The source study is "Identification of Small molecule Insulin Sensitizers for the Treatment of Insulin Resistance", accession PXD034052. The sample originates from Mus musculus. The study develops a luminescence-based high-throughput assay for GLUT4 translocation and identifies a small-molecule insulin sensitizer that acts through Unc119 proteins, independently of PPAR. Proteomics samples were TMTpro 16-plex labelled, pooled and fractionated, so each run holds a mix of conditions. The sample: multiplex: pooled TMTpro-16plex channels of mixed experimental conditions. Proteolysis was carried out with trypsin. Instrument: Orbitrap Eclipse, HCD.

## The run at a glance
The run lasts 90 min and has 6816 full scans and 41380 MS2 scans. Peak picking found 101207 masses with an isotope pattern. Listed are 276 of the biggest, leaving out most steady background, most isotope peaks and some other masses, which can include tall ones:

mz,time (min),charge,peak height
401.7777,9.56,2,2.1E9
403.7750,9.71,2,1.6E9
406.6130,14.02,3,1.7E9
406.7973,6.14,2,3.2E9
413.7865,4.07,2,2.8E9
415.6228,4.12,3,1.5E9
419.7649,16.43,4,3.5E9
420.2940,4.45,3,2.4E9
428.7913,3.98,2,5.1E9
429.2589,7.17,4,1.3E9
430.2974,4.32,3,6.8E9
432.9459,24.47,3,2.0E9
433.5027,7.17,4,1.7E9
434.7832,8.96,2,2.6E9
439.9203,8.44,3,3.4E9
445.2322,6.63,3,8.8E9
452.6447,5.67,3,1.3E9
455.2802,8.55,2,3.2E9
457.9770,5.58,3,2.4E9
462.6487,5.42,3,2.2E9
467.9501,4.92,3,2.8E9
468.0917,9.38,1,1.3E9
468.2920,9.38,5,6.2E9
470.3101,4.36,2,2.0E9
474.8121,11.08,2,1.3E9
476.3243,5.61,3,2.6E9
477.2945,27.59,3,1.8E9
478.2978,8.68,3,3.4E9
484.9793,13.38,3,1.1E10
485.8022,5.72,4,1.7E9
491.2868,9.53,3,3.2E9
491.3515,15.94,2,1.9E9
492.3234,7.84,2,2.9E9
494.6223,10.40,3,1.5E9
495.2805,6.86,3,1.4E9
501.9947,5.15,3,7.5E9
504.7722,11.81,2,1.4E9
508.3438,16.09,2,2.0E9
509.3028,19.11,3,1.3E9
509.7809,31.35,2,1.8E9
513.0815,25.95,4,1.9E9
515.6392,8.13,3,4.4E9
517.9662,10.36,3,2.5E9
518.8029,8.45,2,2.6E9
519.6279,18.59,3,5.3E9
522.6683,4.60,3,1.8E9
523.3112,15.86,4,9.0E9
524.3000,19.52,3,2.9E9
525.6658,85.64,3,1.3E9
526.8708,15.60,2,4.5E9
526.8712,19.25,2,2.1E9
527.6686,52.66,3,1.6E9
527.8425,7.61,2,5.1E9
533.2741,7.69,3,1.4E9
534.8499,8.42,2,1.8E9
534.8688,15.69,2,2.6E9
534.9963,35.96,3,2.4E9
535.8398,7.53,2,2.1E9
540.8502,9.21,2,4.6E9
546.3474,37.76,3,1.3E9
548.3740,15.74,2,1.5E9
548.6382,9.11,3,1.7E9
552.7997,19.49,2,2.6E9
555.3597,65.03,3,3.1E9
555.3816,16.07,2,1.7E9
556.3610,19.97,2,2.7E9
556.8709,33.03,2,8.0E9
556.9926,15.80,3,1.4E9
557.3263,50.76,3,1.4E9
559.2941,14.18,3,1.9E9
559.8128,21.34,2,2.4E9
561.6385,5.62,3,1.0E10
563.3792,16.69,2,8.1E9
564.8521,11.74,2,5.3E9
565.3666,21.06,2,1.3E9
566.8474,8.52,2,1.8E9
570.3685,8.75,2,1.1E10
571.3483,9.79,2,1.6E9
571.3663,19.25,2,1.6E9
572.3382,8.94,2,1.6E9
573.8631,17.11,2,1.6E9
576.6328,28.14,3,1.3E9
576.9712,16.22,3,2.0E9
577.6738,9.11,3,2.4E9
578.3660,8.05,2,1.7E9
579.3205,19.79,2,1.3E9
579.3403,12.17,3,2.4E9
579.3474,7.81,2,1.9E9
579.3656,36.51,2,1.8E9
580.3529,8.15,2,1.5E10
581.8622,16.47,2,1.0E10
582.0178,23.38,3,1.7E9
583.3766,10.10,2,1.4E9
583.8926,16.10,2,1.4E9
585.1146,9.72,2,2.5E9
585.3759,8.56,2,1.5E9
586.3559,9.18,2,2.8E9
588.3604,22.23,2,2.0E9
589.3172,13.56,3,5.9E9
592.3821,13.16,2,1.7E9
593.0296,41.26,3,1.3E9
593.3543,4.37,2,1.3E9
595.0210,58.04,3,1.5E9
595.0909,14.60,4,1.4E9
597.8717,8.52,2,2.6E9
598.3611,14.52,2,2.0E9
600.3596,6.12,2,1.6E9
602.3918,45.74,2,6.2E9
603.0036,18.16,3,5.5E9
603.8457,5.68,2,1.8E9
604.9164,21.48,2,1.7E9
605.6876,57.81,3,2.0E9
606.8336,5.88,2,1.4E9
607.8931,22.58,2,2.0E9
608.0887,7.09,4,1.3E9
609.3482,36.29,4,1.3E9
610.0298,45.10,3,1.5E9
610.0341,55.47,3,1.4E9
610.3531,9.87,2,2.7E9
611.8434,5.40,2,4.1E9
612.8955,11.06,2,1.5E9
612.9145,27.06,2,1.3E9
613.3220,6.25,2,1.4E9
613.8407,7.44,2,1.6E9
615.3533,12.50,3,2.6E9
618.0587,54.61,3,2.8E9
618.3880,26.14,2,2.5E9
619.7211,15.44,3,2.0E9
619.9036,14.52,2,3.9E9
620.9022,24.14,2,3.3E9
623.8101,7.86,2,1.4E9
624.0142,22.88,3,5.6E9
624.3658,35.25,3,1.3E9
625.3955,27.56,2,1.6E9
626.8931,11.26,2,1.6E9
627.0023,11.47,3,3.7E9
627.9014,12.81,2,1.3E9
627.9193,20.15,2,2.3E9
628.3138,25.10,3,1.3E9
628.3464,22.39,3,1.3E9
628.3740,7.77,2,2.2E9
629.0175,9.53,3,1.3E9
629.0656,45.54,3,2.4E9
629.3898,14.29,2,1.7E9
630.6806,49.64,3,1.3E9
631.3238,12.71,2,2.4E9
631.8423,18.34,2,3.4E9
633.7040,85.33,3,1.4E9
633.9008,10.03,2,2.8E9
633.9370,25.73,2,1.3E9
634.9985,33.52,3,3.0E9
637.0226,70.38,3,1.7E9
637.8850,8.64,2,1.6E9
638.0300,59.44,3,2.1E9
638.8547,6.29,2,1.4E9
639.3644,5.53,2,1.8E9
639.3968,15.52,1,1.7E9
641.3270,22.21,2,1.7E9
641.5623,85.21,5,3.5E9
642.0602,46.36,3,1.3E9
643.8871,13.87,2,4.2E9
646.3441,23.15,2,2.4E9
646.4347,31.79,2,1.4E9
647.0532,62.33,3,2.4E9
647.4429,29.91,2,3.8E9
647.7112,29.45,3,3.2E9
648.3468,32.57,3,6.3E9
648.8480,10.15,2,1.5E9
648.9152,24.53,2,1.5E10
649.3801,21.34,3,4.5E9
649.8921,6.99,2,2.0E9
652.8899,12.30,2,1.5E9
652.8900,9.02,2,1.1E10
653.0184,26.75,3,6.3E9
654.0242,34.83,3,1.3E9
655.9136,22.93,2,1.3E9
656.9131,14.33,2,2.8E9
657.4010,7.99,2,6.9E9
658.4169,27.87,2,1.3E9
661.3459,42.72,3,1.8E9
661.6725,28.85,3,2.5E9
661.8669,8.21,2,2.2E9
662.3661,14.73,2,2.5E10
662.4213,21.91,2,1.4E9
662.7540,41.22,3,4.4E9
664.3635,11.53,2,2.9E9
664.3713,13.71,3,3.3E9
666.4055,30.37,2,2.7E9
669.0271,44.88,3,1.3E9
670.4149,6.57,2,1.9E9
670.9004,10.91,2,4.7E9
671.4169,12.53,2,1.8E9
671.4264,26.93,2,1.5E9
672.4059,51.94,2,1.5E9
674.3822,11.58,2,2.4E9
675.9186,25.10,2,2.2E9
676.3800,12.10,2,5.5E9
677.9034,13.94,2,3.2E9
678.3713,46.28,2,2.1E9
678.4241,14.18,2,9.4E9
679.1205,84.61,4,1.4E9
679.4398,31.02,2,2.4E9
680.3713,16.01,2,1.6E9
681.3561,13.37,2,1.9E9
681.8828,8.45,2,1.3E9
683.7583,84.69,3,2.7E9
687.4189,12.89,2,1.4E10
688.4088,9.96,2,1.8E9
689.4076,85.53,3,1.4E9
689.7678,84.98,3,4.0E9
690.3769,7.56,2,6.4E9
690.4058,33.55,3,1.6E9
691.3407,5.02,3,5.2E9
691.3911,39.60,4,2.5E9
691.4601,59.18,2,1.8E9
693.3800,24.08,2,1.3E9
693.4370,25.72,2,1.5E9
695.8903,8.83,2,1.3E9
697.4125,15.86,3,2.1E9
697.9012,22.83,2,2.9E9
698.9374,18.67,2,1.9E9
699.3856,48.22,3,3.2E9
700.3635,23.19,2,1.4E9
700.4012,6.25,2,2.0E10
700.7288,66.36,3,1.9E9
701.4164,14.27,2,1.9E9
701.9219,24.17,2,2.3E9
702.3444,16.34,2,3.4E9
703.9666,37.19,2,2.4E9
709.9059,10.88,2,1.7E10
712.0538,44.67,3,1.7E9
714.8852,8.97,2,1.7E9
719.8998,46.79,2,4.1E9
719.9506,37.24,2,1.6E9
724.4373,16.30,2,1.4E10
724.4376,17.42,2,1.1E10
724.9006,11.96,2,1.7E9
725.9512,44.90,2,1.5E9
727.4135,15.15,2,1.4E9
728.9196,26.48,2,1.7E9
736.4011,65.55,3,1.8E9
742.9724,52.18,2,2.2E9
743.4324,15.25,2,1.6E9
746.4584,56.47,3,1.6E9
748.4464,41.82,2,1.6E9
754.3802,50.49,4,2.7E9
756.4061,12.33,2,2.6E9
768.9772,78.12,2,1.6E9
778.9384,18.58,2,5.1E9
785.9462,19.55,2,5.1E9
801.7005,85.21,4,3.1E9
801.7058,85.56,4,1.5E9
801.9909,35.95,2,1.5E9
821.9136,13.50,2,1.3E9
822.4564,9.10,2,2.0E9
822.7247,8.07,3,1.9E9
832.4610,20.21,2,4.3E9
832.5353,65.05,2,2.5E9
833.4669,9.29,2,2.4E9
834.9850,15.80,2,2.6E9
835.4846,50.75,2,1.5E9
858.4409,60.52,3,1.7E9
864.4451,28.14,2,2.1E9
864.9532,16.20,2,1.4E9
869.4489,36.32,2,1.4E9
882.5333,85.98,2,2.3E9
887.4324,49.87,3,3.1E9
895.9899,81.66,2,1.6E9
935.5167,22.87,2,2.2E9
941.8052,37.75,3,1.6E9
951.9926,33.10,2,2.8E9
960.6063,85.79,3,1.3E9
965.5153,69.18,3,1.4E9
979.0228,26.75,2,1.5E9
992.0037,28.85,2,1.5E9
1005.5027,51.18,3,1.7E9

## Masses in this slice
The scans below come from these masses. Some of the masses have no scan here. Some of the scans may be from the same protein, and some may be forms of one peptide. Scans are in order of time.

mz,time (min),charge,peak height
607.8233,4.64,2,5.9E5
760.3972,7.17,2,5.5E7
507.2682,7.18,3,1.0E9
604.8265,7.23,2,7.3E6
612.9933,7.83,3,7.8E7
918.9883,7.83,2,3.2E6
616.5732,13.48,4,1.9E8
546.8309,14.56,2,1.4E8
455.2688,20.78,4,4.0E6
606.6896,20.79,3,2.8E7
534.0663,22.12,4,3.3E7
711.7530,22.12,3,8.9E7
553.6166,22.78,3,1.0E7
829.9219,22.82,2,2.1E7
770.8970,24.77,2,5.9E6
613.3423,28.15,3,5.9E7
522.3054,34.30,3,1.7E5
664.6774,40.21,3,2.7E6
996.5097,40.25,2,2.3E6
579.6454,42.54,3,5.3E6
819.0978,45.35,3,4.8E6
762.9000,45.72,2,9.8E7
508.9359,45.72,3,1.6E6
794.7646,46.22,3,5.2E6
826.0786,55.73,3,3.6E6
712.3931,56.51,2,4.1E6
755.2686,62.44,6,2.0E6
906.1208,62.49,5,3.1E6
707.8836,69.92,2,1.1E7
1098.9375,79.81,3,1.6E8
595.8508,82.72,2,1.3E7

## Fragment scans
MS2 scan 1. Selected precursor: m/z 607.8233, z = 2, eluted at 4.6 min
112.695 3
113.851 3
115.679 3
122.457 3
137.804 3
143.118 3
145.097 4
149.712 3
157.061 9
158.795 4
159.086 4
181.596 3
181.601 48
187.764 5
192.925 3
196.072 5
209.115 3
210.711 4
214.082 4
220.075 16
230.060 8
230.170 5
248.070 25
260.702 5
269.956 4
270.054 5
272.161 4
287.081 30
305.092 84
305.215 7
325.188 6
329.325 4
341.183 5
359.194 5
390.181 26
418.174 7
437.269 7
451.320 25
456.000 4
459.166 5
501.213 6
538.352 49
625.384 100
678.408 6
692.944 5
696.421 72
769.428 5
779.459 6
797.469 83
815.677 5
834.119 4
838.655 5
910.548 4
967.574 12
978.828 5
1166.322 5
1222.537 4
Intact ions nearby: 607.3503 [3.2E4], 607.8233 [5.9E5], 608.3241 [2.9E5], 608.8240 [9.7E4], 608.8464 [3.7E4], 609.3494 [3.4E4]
Explained peaks:
220.075	a2
230.060	b2-H2O
248.070	b2
272.161	GLT internal
287.081	b3-H2O
305.092	b3
305.215	tag ion
359.194	SGLT internal
390.181	a4
418.174	b4
451.320	y1
501.213	b5-H2O
538.352	y2
625.384	y3
678.408	y4-H2O
696.421	y4
779.459	y5-H2O
797.469	y5
910.548	y6
967.574	y7
Shortlist: {"C[Carbamidomethyl]SGLTASSK[TMTpro]": 0.99}
Protein: Uncharacterized protein KIAA1143 homolog (Q8K039)

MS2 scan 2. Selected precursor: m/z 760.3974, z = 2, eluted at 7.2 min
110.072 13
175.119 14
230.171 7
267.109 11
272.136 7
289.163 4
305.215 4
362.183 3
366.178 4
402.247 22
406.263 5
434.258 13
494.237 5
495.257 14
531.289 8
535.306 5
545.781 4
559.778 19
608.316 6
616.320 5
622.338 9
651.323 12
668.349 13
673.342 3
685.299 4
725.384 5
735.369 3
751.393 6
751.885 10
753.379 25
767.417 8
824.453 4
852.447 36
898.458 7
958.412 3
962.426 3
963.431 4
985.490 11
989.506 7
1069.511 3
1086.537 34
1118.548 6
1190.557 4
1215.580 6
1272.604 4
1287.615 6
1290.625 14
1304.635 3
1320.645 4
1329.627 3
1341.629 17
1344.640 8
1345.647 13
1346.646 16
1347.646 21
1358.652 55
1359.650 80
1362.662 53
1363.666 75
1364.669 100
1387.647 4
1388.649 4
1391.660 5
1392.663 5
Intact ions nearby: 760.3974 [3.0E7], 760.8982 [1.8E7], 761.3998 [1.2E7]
Explained peaks:
110.072	imm. H
175.119	y1
272.136	y2-NH3
289.163	y2
305.215	tag ion
366.178	VHE internal
402.247	y3
406.263	a1
434.258	b1
494.237	HELN internal
495.257	b6^2
531.289	y4
535.306	b2
559.778	b7^2
616.320	b8^2
622.338	b3
651.323	y5-NH3
668.349	y5
673.342	b9^2
725.384	a4
735.369	b4-H2O
751.393	prec-H2O^2
751.885	prec-NH3^2
753.379	b4
767.417	y6
824.453	a5
852.447	b5
898.458	y7
985.490	y8
989.506	b6
1069.511	y9-NH3
1086.537	y9
1118.548	b7
Shortlist: {"[TMTpro]-ETSMVHELNR": 0.99}
Protein: Protein transport protein Sec61 subunit alpha isoform 1 (Sec61a1, P61620)

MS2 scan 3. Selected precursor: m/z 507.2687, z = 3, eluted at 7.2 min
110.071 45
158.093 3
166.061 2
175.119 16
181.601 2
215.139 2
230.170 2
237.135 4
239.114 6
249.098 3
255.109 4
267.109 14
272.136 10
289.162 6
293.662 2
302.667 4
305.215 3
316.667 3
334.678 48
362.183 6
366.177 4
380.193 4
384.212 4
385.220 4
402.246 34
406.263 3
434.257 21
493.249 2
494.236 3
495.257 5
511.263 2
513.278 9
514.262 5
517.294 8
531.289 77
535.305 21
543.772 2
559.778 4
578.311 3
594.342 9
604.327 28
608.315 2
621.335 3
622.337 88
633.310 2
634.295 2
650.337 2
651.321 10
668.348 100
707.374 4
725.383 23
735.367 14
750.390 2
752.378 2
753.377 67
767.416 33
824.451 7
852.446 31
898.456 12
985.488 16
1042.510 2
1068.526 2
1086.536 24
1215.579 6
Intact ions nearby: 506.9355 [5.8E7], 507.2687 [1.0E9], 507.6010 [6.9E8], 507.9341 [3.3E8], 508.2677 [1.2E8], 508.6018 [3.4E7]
Same neutral mass as scan 2, at another charge and at about the same time. Shared peaks include that scan's y2, y3, y4, y5, y6, y7, y8 and y9.
Explained peaks:
110.071	imm. H
158.093	y1-NH3
175.119	y1
237.135	VH internal
239.114	HE-CO internal
249.098	HE-H2O internal
267.109	HE internal
272.136	y2-NH3
289.162	y2
305.215	tag ion
334.678	y5^2
362.183	HEL-H2O internal
366.177	VHE internal
380.193	HEL internal
384.212	y6^2
385.220	y3-NH3
402.246	y3
406.263	a1
434.257	b1
493.249	y8^2
494.236	HELN internal
495.257	b6^2
513.278	y4-H2O
514.262	y4-NH3
517.294	b2-H2O
531.289	y4
535.305	b2
543.772	y9^2
559.778	b7^2
594.342	a3
604.327	b3-H2O
622.337	b3
650.337	y5-H2O
651.321	y5-NH3
668.348	y5
725.383	a4
735.367	b4-H2O
750.390	y6-NH3
753.377	b4
767.416	y6
824.451	a5
852.446	b5
898.456	y7
985.488	y8
1068.526	y9-H2O
1086.536	y9
Shortlist: {"[TMTpro]-ETSMVHELNR": 0.99}
Protein: Protein transport protein Sec61 subunit alpha isoform 1 (Sec61a1, P61620)

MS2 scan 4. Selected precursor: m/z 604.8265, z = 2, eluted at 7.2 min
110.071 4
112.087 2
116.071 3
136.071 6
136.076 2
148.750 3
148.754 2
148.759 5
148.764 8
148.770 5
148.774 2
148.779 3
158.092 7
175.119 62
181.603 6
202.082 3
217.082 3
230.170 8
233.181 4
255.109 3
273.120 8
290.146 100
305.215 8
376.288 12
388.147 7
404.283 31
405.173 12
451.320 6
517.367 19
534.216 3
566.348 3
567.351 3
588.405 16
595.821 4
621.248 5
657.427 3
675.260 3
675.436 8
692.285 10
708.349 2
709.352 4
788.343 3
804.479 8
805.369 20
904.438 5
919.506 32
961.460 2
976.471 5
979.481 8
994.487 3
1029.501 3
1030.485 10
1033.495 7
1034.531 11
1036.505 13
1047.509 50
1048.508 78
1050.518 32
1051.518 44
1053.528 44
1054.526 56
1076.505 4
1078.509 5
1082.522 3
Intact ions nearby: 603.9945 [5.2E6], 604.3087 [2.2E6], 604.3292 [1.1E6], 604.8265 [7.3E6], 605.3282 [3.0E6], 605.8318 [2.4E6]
Explained peaks:
112.087	imm. R-NH3
158.092	y1-NH3
175.119	y1
217.082	SE internal
273.120	y2-NH3
290.146	y2
305.215	tag ion
376.288	a1
388.147	y3-NH3
404.283	b1
405.173	y3
517.367	b2
534.216	y4
588.405	b3
595.821	prec-H2O^2
621.248	y5
657.427	b4-H2O
675.260	y6-NH3
675.436	b4
692.285	y6
788.343	y7-NH3
804.479	b5
805.369	y7
919.506	b6
1034.531	b7
Shortlist: {"[TMTpro]-VLASEDDR": 0.99}
Protein: Protein transport protein Sec31A (Sec31a, Q3UPL0)

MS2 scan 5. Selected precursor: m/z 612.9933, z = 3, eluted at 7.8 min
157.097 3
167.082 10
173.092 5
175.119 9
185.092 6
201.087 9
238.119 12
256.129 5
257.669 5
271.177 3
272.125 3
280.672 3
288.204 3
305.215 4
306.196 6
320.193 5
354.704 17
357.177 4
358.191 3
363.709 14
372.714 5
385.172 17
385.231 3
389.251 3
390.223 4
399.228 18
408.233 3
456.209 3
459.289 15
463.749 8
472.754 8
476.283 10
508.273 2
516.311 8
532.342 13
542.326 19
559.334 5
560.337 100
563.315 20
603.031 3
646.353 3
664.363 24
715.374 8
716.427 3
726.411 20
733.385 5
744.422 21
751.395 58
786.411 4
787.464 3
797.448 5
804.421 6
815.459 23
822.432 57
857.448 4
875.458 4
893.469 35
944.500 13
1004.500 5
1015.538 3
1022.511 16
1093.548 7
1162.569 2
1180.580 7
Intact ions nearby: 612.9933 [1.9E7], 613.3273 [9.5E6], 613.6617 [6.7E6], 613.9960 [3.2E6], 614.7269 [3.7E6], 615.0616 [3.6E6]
Explained peaks:
157.097	PS-CO internal
167.082	PS-H2O internal
173.092	AE-CO internal
175.119	y1
185.092	PS internal
201.087	AE internal
238.119	GTP-H2O internal
256.129	GTP internal
271.177	y2-NH3
272.125	AEA internal
288.204	y2
305.215	tag ion
357.177	TPSA internal
385.172	PSAE internal
389.251	y3
456.209	PSAEA internal
459.289	b2
476.283	y4
532.342	a3
542.326	b3-H2O
560.337	b3
563.315	y5
646.353	y6-H2O
664.363	y6
716.427	a5
726.411	b5-H2O
733.385	y7-H2O
744.422	b5
751.395	y7
787.464	a6
797.448	b6-H2O
804.421	y8-H2O
815.459	b6
822.432	y8
875.458	y9-H2O
893.469	y9
944.500	b7
1004.500	y10-H2O
1015.538	b8
1022.511	y10
1093.548	y11
1162.569	y12-H2O
1180.580	y12
Shortlist: {"[TMTpro]-PGTPSAEAASTSSTLR": 0.99}
Protein: General transcription factor IIF subunit 1 (Gtf2f1, Q3THK3)

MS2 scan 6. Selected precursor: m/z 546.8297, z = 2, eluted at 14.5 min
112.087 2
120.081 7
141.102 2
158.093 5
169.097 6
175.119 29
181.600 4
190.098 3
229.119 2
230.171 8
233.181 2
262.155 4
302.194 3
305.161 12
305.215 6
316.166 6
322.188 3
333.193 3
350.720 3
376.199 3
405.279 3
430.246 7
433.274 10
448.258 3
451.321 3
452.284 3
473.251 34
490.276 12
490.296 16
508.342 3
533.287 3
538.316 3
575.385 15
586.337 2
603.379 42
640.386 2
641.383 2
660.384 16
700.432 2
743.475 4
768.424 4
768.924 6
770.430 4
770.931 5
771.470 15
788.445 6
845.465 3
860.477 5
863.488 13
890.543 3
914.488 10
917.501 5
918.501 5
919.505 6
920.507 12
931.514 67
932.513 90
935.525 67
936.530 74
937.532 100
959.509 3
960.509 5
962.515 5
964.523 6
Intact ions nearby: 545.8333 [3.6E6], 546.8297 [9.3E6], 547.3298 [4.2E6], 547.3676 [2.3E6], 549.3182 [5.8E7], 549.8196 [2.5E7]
Explained peaks:
112.087	imm. R-NH3
120.081	imm. F
158.093	y1-NH3
175.119	y1
305.161	y2-NH3
305.215	tag ion
316.166	PAF internal
322.188	y2
376.199	y3-NH3
405.279	a1
433.274	b1
473.251	y4-NH3
490.276	y4
490.296	b2
538.316	prec-NH3^2
575.385	a3
586.337	y5-NH3
603.379	b3
660.384	y6
700.432	b4
743.475	a5
771.470	b5
Shortlist: {"[TMTpro]-QGLPAFR": 0.98}
Protein: Cartilage-associated protein (Crtap, Q9CYD3)

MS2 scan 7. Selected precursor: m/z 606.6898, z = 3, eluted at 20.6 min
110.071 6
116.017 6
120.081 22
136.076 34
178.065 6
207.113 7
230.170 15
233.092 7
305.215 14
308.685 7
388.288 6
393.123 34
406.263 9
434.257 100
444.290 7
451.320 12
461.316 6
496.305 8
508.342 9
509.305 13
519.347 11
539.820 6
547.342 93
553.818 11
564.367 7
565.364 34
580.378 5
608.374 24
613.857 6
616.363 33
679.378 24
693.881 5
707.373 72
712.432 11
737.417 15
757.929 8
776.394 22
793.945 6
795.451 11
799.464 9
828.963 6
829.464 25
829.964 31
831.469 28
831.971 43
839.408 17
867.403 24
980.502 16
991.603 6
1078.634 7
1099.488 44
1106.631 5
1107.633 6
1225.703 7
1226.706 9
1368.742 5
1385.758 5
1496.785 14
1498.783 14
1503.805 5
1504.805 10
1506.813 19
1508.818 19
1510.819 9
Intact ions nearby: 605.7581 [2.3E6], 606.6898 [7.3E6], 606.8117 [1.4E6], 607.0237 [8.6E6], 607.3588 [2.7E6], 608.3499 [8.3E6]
Explained peaks:
120.081	imm. F
305.215	tag ion
451.320	y1
461.316	b1
508.342	y2
553.818	b8^2
565.364	y3
679.378	y11^2
712.432	y4
799.464	y5
1078.634	a8
1106.631	b8
1107.633	b8 13C
Shortlist: {"[TMTpro]-RPVGASFSFGGK[TMTpro]": 0.90}
Protein: Protein transport protein Sec31A (Sec31a, Q3UPL0)

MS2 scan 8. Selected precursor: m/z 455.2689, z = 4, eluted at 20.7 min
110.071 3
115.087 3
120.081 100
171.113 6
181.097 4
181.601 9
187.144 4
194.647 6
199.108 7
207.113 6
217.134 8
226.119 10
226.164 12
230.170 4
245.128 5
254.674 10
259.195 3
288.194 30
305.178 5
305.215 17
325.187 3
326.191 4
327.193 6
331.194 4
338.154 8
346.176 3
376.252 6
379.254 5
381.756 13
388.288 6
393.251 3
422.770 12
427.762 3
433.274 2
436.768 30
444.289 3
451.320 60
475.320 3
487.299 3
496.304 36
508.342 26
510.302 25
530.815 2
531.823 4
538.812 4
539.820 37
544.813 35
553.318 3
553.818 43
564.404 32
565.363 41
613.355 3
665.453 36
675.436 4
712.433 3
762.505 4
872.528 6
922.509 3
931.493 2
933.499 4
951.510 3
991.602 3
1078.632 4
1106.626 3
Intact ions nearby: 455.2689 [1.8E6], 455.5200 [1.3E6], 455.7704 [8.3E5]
The same neutral mass as scan 7, in a different charge state and at about the same time. Shared peaks include that scan's b8, b8^2, y1, y2, y3 and y4.
Explained peaks:
120.081	imm. F
226.164	y1^2
254.674	y2^2
305.215	tag ion
325.187	PVGA internal
393.251	b5^2
427.762	b6-H2O^2
436.768	b6^2
451.320	y1
508.342	y2
510.302	b7^2
544.813	b8-H2O^2
553.818	b8^2
565.363	y3
712.433	y4
872.528	b6
1078.632	a8
1106.626	b8
Shortlist: {"[TMTpro]-RPVGASFSFGGK[TMTpro]": 0.99}
Protein: Protein transport protein Sec31A (Sec31a, Q3UPL0)

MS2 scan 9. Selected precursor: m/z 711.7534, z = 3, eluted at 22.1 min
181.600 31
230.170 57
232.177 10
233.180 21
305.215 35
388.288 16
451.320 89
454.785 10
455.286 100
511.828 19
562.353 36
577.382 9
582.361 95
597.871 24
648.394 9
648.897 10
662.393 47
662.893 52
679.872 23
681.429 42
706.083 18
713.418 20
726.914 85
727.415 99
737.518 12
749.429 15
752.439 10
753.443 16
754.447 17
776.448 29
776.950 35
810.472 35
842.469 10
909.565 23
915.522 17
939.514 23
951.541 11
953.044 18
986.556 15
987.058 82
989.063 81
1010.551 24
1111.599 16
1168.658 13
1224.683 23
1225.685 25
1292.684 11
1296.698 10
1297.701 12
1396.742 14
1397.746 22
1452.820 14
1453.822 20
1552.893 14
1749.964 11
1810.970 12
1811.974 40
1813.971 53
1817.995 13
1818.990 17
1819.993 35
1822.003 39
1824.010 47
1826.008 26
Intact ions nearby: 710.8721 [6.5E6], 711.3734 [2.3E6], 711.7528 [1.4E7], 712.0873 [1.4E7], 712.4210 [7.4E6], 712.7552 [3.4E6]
Explained peaks:
305.215	tag ion
451.320	y1
455.286	b3^2
511.828	b4^2
562.353	b5^2
582.361	y2
597.871	b6^2
662.393	b7^2
662.893	b7^2 13C
681.429	y3
706.083	prec-NH3^3
726.914	b8^2
727.415	b8^2 13C
737.518	b1
776.448	b9^2
776.950	b9^2 13C
810.472	y4
909.565	b3
939.514	y5
1010.551	y6
1111.599	y7
1224.683	y8
1225.685	y8 13C
1396.742	y10
1397.746	y10 13C
1452.820	b8
1453.822	b8 13C
Shortlist: {"[TMTpro]-K[TMTpro]GDLTAEEVMK[TMTpro]": 0.99}
Protein: Uncharacterized protein KIAA1143 homolog (Q8K039)

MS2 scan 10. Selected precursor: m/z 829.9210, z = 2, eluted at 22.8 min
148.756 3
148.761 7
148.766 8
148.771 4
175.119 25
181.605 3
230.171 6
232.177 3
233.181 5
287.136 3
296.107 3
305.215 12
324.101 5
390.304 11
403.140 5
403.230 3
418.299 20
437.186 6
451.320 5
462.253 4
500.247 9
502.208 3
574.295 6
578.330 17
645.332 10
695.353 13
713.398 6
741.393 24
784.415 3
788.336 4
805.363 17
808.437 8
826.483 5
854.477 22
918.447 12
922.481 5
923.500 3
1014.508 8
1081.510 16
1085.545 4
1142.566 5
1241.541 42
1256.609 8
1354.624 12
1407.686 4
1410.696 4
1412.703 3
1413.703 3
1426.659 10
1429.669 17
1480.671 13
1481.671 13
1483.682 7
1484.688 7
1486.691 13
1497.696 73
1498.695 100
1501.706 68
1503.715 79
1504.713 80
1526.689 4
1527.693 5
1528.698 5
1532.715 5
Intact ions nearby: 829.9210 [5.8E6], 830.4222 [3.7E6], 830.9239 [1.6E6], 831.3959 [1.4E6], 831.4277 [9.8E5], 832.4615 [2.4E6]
Explained peaks:
175.119	y1
287.136	y2-NH3
305.215	tag ion
390.304	a1
403.140	C[Carbamidomethyl]AGN internal
403.230	y3
418.299	b1
437.186	C[Carbamidomethyl]YI internal
500.247	y4-NH3
574.295	y5
578.330	b2
645.332	y6
713.398	a3
741.393	b3
788.336	y7-NH3
805.363	y7
826.483	a4
854.477	b4
918.447	y8
1014.508	b5
1081.510	y9
1085.545	b6
1142.566	b7
1241.541	y10
1256.609	b8
Shortlist: {"[TMTpro]-LC[Carbamidomethyl]YIC[Carbamidomethyl]AGNVER": 0.99}
Protein: Protein transport protein Sec31A (Sec31a, Q3UPL0)

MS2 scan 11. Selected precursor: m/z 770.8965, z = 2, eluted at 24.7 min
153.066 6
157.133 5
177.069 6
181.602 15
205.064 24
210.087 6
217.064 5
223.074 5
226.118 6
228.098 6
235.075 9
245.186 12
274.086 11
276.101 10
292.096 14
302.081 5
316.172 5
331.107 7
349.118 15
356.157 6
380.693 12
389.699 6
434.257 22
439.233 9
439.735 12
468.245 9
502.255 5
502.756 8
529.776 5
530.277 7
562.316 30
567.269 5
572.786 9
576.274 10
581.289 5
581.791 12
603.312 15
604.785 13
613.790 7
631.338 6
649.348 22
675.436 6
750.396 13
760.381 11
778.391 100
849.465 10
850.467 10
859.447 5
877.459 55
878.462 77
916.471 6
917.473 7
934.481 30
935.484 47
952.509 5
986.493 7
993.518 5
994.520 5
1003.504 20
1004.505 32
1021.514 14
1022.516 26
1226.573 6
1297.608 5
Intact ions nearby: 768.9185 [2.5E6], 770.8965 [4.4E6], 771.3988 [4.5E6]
Explained peaks:
177.069	M[Oxidation]G-CO internal
205.064	M[Oxidation]G internal
217.064	SM[Oxidation]-H2O internal
235.075	SM[Oxidation] internal
245.186	y2
274.086	GSM[Oxidation]-H2O internal
276.101	M[Oxidation]GA internal
292.096	GSM[Oxidation] internal
349.118	GSM[Oxidation]G internal
434.257	b1
562.316	b2
631.338	b3-H2O
649.348	b3
750.396	a4
760.381	b4-H2O
778.391	b4
849.465	a5
850.467	a5 13C
859.447	b5-H2O
877.459	b5
916.471	b6-H2O
917.473	b6-H2O 13C
934.481	b6
993.518	a7
994.520	a7 13C
1003.504	b7-H2O
1021.514	b7
Shortlist: {"[TMTpro]-EQSEVGSM[Oxidation]GALL": 0.99}
Protein: Protein transport protein Sec61 subunit alpha isoform 1 (Sec61a1, P61620)

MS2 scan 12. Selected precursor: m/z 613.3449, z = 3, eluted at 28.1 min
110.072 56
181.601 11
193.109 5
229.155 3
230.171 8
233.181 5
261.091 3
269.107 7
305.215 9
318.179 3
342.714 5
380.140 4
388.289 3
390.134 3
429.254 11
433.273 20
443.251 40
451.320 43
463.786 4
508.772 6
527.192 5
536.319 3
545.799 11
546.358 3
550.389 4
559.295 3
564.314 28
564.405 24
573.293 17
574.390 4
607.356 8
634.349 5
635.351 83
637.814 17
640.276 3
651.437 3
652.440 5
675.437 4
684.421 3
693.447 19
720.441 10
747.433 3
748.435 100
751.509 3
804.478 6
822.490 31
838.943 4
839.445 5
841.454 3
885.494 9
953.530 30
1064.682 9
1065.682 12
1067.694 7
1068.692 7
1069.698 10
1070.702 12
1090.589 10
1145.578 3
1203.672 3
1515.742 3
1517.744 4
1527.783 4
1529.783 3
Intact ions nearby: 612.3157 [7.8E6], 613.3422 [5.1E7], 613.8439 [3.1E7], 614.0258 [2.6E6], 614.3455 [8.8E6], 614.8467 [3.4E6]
Explained peaks:
110.072	imm. H
261.091	ME internal
269.107	HM internal
305.215	tag ion
390.134	MEE internal
433.273	b1
443.251	b5^2
451.320	y1
508.772	b6^2
527.192	HMEE internal
536.319	a2
545.799	y6^2
564.314	b2
564.405	y2
573.293	b7^2
607.356	a3
635.351	b3
637.814	b8^2
675.437	y3-H2O
693.447	y3
720.441	a4
748.435	b4
804.478	y4-H2O
822.490	y4
885.494	b5
953.530	y5
1090.589	y6
1145.578	b7
1203.672	y7
Shortlist: {"[TMTpro]-QMAIHMEELK[TMTpro]": 0.99}
Protein: Golgb1 protein (Golgb1, B2RWW2)

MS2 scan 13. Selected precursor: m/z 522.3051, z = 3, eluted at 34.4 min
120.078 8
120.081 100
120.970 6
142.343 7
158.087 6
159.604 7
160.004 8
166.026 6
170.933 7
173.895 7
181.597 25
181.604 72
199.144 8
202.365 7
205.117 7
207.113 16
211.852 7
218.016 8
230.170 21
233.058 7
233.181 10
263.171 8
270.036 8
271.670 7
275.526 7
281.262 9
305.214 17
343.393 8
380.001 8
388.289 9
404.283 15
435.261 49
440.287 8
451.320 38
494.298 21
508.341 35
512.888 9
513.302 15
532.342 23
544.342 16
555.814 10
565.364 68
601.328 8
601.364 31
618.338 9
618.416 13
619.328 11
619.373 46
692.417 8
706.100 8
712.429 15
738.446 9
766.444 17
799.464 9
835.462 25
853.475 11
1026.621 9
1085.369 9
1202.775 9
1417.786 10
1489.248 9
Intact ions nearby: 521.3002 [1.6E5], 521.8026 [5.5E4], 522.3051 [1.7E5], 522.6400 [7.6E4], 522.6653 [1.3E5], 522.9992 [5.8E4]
Relative to scan 8, the neutral mass is about 253.15 Da lighter. The peaks in common include that scan's y1, y2, y3 and y4. Moved by the same mass: scan 8's b6 to 619.373 (b4 here), b8 to 853.475 (b6 here).
Explained peaks:
120.081	imm. F
305.214	tag ion
404.283	b1
451.320	y1
508.341	y2
532.342	b3
565.364	y3
601.364	b4-H2O
619.373	b4
712.429	y4
738.446	a5
766.444	b5
799.464	y5
835.462	b6-H2O
853.475	b6
Shortlist: {"[TMTpro]-VGASFSFGGK[TMTpro]": 0.99}
Protein: Protein transport protein Sec31A (Sec31a, Q3UPL0)

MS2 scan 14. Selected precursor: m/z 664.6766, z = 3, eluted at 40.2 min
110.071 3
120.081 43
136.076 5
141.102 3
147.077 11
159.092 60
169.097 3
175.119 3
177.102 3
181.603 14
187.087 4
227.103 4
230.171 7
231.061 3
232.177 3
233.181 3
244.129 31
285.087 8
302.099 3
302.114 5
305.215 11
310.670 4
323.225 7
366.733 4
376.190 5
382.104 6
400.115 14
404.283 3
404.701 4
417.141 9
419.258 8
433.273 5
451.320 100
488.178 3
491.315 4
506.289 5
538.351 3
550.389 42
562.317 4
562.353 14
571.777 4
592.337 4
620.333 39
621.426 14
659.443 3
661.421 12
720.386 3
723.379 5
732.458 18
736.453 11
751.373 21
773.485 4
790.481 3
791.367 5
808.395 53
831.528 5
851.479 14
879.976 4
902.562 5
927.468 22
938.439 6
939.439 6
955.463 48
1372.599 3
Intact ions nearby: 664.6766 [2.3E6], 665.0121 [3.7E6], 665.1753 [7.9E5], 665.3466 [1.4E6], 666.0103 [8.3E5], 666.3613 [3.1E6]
Explained peaks:
120.081	imm. F
159.092	imm. W
231.061	DD internal
302.099	DDA internal
302.114	WD internal
305.215	tag ion
417.141	WDD internal
419.258	b1
451.320	y1
488.178	WDDA internal
506.289	b2
550.389	y2
592.337	a3
620.333	b3
621.426	y3
723.379	a4
736.453	y4
751.373	b4
791.367	b5-NH3
808.395	b5
851.479	y5
927.468	a6
938.439	b6-NH3
939.439	b6-NH3 13C
955.463	b6
Shortlist: {"[TMTpro]-NSNMGFWDDAVK[TMTpro]": 0.99}
Protein: GRB10-interacting GYF protein 2 (Gigyf2, Q6Y7W8)

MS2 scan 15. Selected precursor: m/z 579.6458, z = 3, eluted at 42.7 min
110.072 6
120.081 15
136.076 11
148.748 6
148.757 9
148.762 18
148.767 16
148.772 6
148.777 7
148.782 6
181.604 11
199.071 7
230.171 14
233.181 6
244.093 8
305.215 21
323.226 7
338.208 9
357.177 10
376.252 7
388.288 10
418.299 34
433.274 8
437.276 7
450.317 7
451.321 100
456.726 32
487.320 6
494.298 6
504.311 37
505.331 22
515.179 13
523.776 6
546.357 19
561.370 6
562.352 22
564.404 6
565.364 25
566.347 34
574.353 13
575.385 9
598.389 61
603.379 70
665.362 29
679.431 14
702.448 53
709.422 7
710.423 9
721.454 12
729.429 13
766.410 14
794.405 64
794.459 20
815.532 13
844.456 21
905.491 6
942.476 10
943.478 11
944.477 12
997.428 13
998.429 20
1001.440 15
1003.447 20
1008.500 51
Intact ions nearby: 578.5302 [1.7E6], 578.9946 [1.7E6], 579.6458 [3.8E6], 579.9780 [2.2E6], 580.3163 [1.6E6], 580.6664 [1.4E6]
Explained peaks:
120.081	imm. F
305.215	tag ion
418.299	b1
451.321	y1
487.320	b2-H2O
505.331	b2
598.389	y2
665.362	b3
729.429	y3
766.410	a4
794.405	b4
844.456	y4
1008.500	b6
Shortlist: {"[TMTpro]-ISC[Carbamidomethyl]EVDMFK[TMTpro]": 0.99}
Protein: Polyribonucleotide nucleotidyltransferase 1, mitochondrial (Pnpt1, Q8K1R3)

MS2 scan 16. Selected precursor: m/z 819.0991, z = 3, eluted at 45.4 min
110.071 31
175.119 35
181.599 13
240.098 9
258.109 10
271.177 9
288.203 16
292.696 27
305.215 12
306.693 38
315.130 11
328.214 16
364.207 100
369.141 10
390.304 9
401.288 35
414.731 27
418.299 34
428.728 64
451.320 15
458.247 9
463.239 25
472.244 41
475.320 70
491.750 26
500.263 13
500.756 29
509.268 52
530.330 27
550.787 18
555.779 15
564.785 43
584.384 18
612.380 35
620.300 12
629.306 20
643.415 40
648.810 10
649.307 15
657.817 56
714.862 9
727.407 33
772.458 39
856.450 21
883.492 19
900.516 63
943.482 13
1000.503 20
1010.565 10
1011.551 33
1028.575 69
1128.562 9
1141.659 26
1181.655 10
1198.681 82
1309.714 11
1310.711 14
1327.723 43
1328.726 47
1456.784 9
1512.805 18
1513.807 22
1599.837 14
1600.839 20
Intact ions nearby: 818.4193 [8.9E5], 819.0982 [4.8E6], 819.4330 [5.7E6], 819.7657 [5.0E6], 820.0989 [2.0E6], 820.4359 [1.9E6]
Explained peaks:
110.071	imm. H
175.119	y1
240.098	QE-H2O internal
258.109	QE internal
271.177	y2-NH3
288.203	y2
305.215	tag ion
306.693	b3^2
315.130	GQE internal
364.207	b4^2
390.304	a1
401.288	y3
418.299	b1
428.728	b5^2
463.239	b6-H2O^2
472.244	b6^2
475.320	b2
491.750	b7-H2O^2
500.756	b7^2
530.330	y4
555.779	b8-H2O^2
564.785	b8^2
584.384	a3
612.380	b3
620.300	b9-H2O^2
629.306	b9^2
643.415	y5
648.810	b10-H2O^2
649.307	b10-NH3^2
657.817	b10^2
727.407	b4
772.458	y6
856.450	b5
883.492	y7-NH3
900.516	y7
943.482	b6
1000.503	b7
1010.565	y8-H2O
1011.551	y8-NH3
1028.575	y8
1128.562	b8
1141.659	y9
1181.655	y10-NH3
1198.681	y10
1309.714	y11-H2O
1310.711	y11-H2O 13C
1327.723	y11
1328.726	y11 13C
1512.805	y13
1513.807	y13 13C
1599.837	y14
1600.839	y14 13C
Shortlist: {"[TMTpro]-LGHDESGQEGLQQELELLR": 0.99}
Protein: Golgb1 protein (Golgb1, B2RWW2)

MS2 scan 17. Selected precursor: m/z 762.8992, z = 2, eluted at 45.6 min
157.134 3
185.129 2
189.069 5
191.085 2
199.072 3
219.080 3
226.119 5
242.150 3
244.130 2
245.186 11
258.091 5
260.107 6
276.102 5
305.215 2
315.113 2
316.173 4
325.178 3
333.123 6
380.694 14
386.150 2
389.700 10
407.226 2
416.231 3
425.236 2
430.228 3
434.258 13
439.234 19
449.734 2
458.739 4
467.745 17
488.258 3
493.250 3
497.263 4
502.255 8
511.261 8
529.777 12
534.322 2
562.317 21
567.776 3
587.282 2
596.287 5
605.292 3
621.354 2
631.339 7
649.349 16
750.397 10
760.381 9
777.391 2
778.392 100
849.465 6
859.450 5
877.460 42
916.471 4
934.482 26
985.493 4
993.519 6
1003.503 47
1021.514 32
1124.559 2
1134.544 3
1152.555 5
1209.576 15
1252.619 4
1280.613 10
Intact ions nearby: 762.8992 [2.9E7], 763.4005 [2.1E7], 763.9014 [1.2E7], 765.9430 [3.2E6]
Compared with scan 11, this peptide measures about 15.99 Da lighter. Recurring here: that scan's b1, b2, b3, b4, b5, b6, b7 and y2.
Explained peaks:
157.134	AL-CO internal
185.129	AL internal
189.069	MG internal
191.085	SM-CO internal
219.080	SM internal
226.119	VGS-H2O internal
242.150	GAL internal
244.130	VGS internal
245.186	y2
258.091	GSM-H2O internal
260.107	MGA internal
276.102	GSM internal
305.215	tag ion
333.123	GSMG internal
434.258	b1
534.322	a2
562.317	b2
621.354	a3
631.339	b3-H2O
649.349	b3
750.397	a4
760.381	b4-H2O
778.392	b4
849.465	a5
859.450	b5-H2O
877.460	b5
916.471	b6-H2O
934.482	b6
993.519	a7
1003.503	b7-H2O
1021.514	b7
1124.559	a8
1134.544	b8-H2O
1152.555	b8
1209.576	b9
1252.619	a10
1280.613	b10
Shortlist: {"[TMTpro]-EQSEVGSMGALL": 0.99}
Protein: Protein transport protein Sec61 subunit alpha isoform 1 (Sec61a1, P61620)

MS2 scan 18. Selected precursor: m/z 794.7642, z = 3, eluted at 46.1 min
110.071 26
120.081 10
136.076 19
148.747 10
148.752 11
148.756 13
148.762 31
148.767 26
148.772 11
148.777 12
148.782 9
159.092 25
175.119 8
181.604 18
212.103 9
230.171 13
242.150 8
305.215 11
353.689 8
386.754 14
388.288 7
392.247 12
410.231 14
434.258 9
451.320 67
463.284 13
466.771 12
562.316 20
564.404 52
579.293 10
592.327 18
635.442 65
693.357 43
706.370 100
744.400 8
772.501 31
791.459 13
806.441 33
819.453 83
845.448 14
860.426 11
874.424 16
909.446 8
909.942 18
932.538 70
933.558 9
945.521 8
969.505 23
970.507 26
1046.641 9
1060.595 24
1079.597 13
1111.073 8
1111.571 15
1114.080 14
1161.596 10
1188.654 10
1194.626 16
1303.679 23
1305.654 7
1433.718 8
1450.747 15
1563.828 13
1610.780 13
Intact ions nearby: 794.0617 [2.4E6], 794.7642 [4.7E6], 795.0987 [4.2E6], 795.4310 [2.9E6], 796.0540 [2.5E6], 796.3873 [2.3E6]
Explained peaks:
110.071	imm. H
120.081	imm. F
242.150	LQ internal
305.215	tag ion
386.754	y4^2
392.247	b1
451.320	y1
463.284	b2
466.771	y5^2
564.404	y2
592.327	b3
635.442	y3
706.370	b4
772.501	y4
791.459	a5
819.453	b5
874.424	b12^2
909.942	b13^2
932.538	b6
1060.595	b7
1079.597	y6
1188.654	b8
1194.626	y7
1303.679	b9
1305.654	y8-NH3
1433.718	b10-NH3
1450.747	b10
1563.828	y10
1610.780	b11
Shortlist: {"[TMTpro]-SAENILQQDFC[Carbamidomethyl]HAIK[TMTpro]": 0.99}
Protein: Polyribonucleotide nucleotidyltransferase 1, mitochondrial (Pnpt1, Q8K1R3)

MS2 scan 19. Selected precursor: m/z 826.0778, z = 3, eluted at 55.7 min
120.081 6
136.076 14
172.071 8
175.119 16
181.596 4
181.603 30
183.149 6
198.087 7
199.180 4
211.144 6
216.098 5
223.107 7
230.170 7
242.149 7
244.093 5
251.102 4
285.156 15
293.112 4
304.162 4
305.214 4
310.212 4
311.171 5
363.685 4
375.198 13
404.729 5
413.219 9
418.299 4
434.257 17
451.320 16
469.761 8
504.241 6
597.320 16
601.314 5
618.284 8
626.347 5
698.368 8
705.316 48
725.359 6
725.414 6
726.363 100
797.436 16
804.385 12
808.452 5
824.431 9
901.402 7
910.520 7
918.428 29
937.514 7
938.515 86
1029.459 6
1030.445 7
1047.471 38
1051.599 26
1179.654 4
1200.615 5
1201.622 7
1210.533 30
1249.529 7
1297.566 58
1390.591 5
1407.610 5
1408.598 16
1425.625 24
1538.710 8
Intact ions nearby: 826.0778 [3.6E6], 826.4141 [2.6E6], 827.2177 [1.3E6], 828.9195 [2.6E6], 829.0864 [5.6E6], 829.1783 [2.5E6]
Explained peaks:
136.076	imm. Y
175.119	y1
198.087	QS-H2O internal
216.098	QS internal
223.107	SY-CO internal
242.149	LQ internal
244.093	EN internal
251.102	SY internal
293.112	YE internal
304.162	y2
305.214	tag ion
375.198	y3
434.257	b1
504.241	y4
597.320	b2
618.284	y5
698.368	a3
705.316	y6
726.363	b3
804.385	y7
901.402	y8-NH3
910.520	a5
918.428	y8
938.515	b5
1029.459	y9-H2O
1030.445	y9-NH3
1047.471	y9
1051.599	b6
1179.654	b7
1210.533	y10
1297.566	y11
1407.610	y12-H2O
1408.598	y12-NH3
1425.625	y12
1538.710	y13
Shortlist: {"[TMTpro]-EYEVLLQSYENVSNEAER": 0.99}
Protein: Golgb1 protein (Golgb1, B2RWW2)

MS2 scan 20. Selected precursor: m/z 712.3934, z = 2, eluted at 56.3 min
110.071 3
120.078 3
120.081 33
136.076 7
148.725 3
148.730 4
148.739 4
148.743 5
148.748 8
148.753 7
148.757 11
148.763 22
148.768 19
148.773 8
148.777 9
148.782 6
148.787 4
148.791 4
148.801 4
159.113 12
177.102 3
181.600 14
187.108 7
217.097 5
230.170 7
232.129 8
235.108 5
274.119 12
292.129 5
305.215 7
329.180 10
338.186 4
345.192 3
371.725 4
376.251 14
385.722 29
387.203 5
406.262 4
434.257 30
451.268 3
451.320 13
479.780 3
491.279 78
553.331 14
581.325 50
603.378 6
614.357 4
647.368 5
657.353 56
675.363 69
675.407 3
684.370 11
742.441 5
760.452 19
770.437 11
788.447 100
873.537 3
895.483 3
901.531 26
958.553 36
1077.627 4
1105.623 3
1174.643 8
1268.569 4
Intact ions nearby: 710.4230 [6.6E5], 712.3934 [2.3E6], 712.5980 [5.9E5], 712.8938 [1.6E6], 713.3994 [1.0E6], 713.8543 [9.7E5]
Explained peaks:
120.081	imm. F
159.113	SV-CO internal
187.108	SV internal
217.097	FS-H2O internal
232.129	y2
235.108	FS internal
274.119	GFS-H2O internal
292.129	GFS internal
305.215	tag ion
376.251	b1
491.279	b2
647.368	a4
657.353	b4-H2O
675.363	b4
760.452	a5
770.437	b5-H2O
788.447	b5
873.537	a6
901.531	b6
958.553	b7
1077.627	a8
1105.623	b8
1174.643	b9-H2O
Shortlist: {"[TMTpro]-ADPSLLGFSVN": 0.99}
Protein: GRB10-interacting GYF protein 2 (Gigyf2, Q6Y7W8)

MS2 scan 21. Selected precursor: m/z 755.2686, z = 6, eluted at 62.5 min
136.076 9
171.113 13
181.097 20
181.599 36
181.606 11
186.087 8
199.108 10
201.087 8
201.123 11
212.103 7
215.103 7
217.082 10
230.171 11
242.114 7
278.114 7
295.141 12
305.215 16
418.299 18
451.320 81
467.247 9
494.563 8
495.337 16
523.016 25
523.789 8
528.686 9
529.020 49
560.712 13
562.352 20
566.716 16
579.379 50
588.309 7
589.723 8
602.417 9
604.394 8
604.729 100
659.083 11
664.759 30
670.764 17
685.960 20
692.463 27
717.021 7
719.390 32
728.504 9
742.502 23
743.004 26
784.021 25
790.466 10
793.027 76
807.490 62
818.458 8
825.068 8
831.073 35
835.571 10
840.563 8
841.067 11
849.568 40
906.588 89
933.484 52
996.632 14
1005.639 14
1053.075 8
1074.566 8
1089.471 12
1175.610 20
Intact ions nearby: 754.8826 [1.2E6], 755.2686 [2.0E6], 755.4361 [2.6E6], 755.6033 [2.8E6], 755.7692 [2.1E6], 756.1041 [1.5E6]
Explained peaks:
171.113	PT-CO internal
181.097	PT-H2O internal
186.087	AN internal
199.108	PT internal
201.087	AE internal
212.103	NP internal
215.103	VD internal
217.082	SE internal
242.114	GPS internal
305.215	tag ion
451.320	y1
495.337	b8^3
529.020	b9^3
562.352	y2-NH3
566.716	b10^3
579.379	y2
604.729	b11^3
670.764	b13^3
685.960	b7^2
692.463	y3
742.502	b8^2
743.004	b8^2 13C
784.021	b9-H2O^2
790.466	y4-NH3
793.027	b9^2
807.490	y4
840.563	b10-H2O^2
841.067	b10-H2O^2 13C
849.568	b10^2
906.588	b11^2
933.484	y15^2
996.632	b13-H2O^2
1005.639	b13^2
Shortlist: {"[TMTpro]-RK[TMTpro]PVLPALTINPTIAEGPSPTSEGASEANLVDLQK[TMTpro]": 0.90}
Protein: Dual specificity mitogen-activated protein kinase kinase 2 (Map2k2, Q63932)

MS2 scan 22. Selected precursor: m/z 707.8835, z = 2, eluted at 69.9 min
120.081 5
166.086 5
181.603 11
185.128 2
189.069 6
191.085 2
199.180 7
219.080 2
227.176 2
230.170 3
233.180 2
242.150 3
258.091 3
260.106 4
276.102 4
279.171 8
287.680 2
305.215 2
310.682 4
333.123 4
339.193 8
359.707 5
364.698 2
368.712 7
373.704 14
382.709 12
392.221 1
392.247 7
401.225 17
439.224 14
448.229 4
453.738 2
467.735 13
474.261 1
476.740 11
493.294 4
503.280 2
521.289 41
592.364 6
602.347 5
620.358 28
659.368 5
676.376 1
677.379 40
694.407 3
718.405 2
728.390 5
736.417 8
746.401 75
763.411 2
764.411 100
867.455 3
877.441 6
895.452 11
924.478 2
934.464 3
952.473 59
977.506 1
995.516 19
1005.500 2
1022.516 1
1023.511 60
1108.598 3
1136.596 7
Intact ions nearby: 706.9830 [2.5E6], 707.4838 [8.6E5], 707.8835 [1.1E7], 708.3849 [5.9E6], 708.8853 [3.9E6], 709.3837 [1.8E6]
Explained peaks:
120.081	imm. F
166.086	y1
185.128	AL internal
189.069	MG internal
191.085	SM-CO internal
199.180	LL-CO internal
219.080	SM internal
227.176	LL internal
242.150	GAL internal
258.091	GSM-H2O internal
260.106	MGA internal
276.102	GSM internal
279.171	y2
305.215	tag ion
333.123	GSMG internal
392.247	b1
493.294	a2
503.280	b2-H2O
521.289	b2
592.364	a3
602.347	b3-H2O
620.358	b3
659.368	b4-H2O
677.379	b4
736.417	a5
746.401	b5-H2O
764.411	b5
867.455	a6
877.441	b6-H2O
895.452	b6
924.478	a7
934.464	b7-H2O
952.473	b7
995.516	a8
1005.500	b8-H2O
1023.511	b8
1108.598	a9
1136.596	b9
Shortlist: {"[TMTpro]-SEVGSMGALLF": 0.99}
Protein: Protein transport protein Sec61 subunit alpha isoform 1 (Sec61a1, P61620)

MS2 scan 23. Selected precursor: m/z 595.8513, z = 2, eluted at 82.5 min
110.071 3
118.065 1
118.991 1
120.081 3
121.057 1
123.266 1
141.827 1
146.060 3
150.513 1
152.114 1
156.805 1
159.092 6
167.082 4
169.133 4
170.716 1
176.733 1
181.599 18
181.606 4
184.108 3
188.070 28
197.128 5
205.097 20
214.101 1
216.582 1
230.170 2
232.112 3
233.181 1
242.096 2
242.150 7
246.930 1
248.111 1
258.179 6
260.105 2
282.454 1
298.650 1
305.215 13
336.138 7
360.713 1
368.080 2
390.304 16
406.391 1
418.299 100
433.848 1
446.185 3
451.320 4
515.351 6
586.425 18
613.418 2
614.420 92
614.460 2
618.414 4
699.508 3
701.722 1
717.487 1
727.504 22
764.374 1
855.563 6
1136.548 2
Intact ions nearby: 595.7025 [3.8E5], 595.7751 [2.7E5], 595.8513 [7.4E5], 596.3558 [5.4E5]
Explained peaks:
159.092	imm. W
169.133	PV-CO internal
197.128	PV internal
205.097	y1
232.112	QM-CO internal
242.150	IQ internal
260.105	QM internal
305.215	tag ion
336.138	y2
390.304	a1
418.299	b1
446.185	y3-H2O
515.351	b2
586.425	a3
614.420	b3
699.508	a4
727.504	b4
855.563	b5
Shortlist: {"[TMTpro]-LPVIQMW": 0.98}
Protein: Protein transport protein Sec31A (Sec31a, Q3UPL0)

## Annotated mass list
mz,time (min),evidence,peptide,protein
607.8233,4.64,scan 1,C[Carbamidomethyl]SGLTASSK[TMTpro],Uncharacterized protein KIAA1143 homolog (Q8K039)
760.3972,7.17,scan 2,[TMTpro]-ETSMVHELNR,Sec61a1
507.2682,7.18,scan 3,[TMTpro]-ETSMVHELNR,Sec61a1
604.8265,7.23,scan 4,[TMTpro]-VLASEDDR,Sec31a
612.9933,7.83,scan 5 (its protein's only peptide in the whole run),[TMTpro]-PGTPSAEAASTSSTLR,Gtf2f1 (rests on one peptide)
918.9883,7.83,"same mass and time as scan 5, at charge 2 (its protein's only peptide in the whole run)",[TMTpro]-PGTPSAEAASTSSTLR,Gtf2f1 (rests on one peptide)
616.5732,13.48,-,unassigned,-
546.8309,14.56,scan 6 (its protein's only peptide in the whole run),[TMTpro]-QGLPAFR,Crtap (rests on one peptide)
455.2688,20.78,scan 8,[TMTpro]-RPVGASFSFGGK[TMTpro],Sec31a
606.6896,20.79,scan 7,[TMTpro]-RPVGASFSFGGK[TMTpro],Sec31a
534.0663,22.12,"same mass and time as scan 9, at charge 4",[TMTpro]-K[TMTpro]GDLTAEEVMK[TMTpro],Uncharacterized protein KIAA1143 homolog (Q8K039)
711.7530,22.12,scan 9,[TMTpro]-K[TMTpro]GDLTAEEVMK[TMTpro],Uncharacterized protein KIAA1143 homolog (Q8K039)
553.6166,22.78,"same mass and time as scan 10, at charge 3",[TMTpro]-LC[Carbamidomethyl]YIC[Carbamidomethyl]AGNVER,Sec31a
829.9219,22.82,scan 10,[TMTpro]-LC[Carbamidomethyl]YIC[Carbamidomethyl]AGNVER,Sec31a
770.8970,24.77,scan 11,[TMTpro]-EQSEVGSM[Oxidation]GALL,Sec61a1
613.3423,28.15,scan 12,[TMTpro]-QMAIHMEELK[TMTpro],Golgb1
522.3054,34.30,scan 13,[TMTpro]-VGASFSFGGK[TMTpro],Sec31a
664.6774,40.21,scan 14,[TMTpro]-NSNMGFWDDAVK[TMTpro],Gigyf2
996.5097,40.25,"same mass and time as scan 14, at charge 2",[TMTpro]-NSNMGFWDDAVK[TMTpro],Gigyf2
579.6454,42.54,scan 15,[TMTpro]-ISC[Carbamidomethyl]EVDMFK[TMTpro],Pnpt1
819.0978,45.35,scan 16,[TMTpro]-LGHDESGQEGLQQELELLR,Golgb1
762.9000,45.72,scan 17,[TMTpro]-EQSEVGSMGALL,Sec61a1
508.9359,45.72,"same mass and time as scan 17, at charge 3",[TMTpro]-EQSEVGSMGALL,Sec61a1
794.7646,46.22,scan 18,[TMTpro]-SAENILQQDFC[Carbamidomethyl]HAIK[TMTpro],Pnpt1
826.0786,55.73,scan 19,[TMTpro]-EYEVLLQSYENVSNEAER,Golgb1
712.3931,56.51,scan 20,[TMTpro]-ADPSLLGFSVN,Gigyf2
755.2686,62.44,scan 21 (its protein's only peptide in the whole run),[TMTpro]-RK[TMTpro]PVLPALTINPTIAEGPSPTSEGASEANLVDLQK[TMTpro],Map2k2 (rests on one peptide)
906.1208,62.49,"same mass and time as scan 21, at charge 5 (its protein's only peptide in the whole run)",[TMTpro]-RK[TMTpro]PVLPALTINPTIAEGPSPTSEGASEANLVDLQK[TMTpro],Map2k2 (rests on one peptide)
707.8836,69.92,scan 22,[TMTpro]-SEVGSMGALLF,Sec61a1
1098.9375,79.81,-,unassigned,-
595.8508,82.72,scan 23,[TMTpro]-LPVIQMW,Sec31a

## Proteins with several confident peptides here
- Scans 1 and 9: 2 peptides of Uncharacterized protein KIAA1143 homolog (Q8K039). These scans cover residues 64-74 and 109-117 of its 155 residues.
- Scans 2, 3, 11, 17 and 22: 3 peptides of Protein transport protein Sec61 subunit alpha isoform 1 (Sec61a1, P61620). These scans cover residues 406-415 and 464-476 of its 476 residues.
- Scans 4, 7, 8, 10, 13 and 23: 5 peptides of Protein transport protein Sec31A (Sec31a, Q3UPL0). These scans cover residues 230-244, 392-403 and 689-699 of its 1230 residues.
- Scans 12, 16 and 19: 3 peptides of Golgb1 protein (Golgb1, B2RWW2). These scans cover residues 961-979, 1603-1620 and 2230-2239 of its 3238 residues.
- Scans 14 and 20: 2 peptides of GRB10-interacting GYF protein 2 (Gigyf2, Q6Y7W8). These scans cover residues 1079-1090 and 1264-1274 of its 1291 residues.
- Scans 15 and 18: 2 peptides of Polyribonucleotide nucleotidyltransferase 1, mitochondrial (Pnpt1, Q8K1R3). These scans cover residues 232-246 and 370-378 of its 783 residues.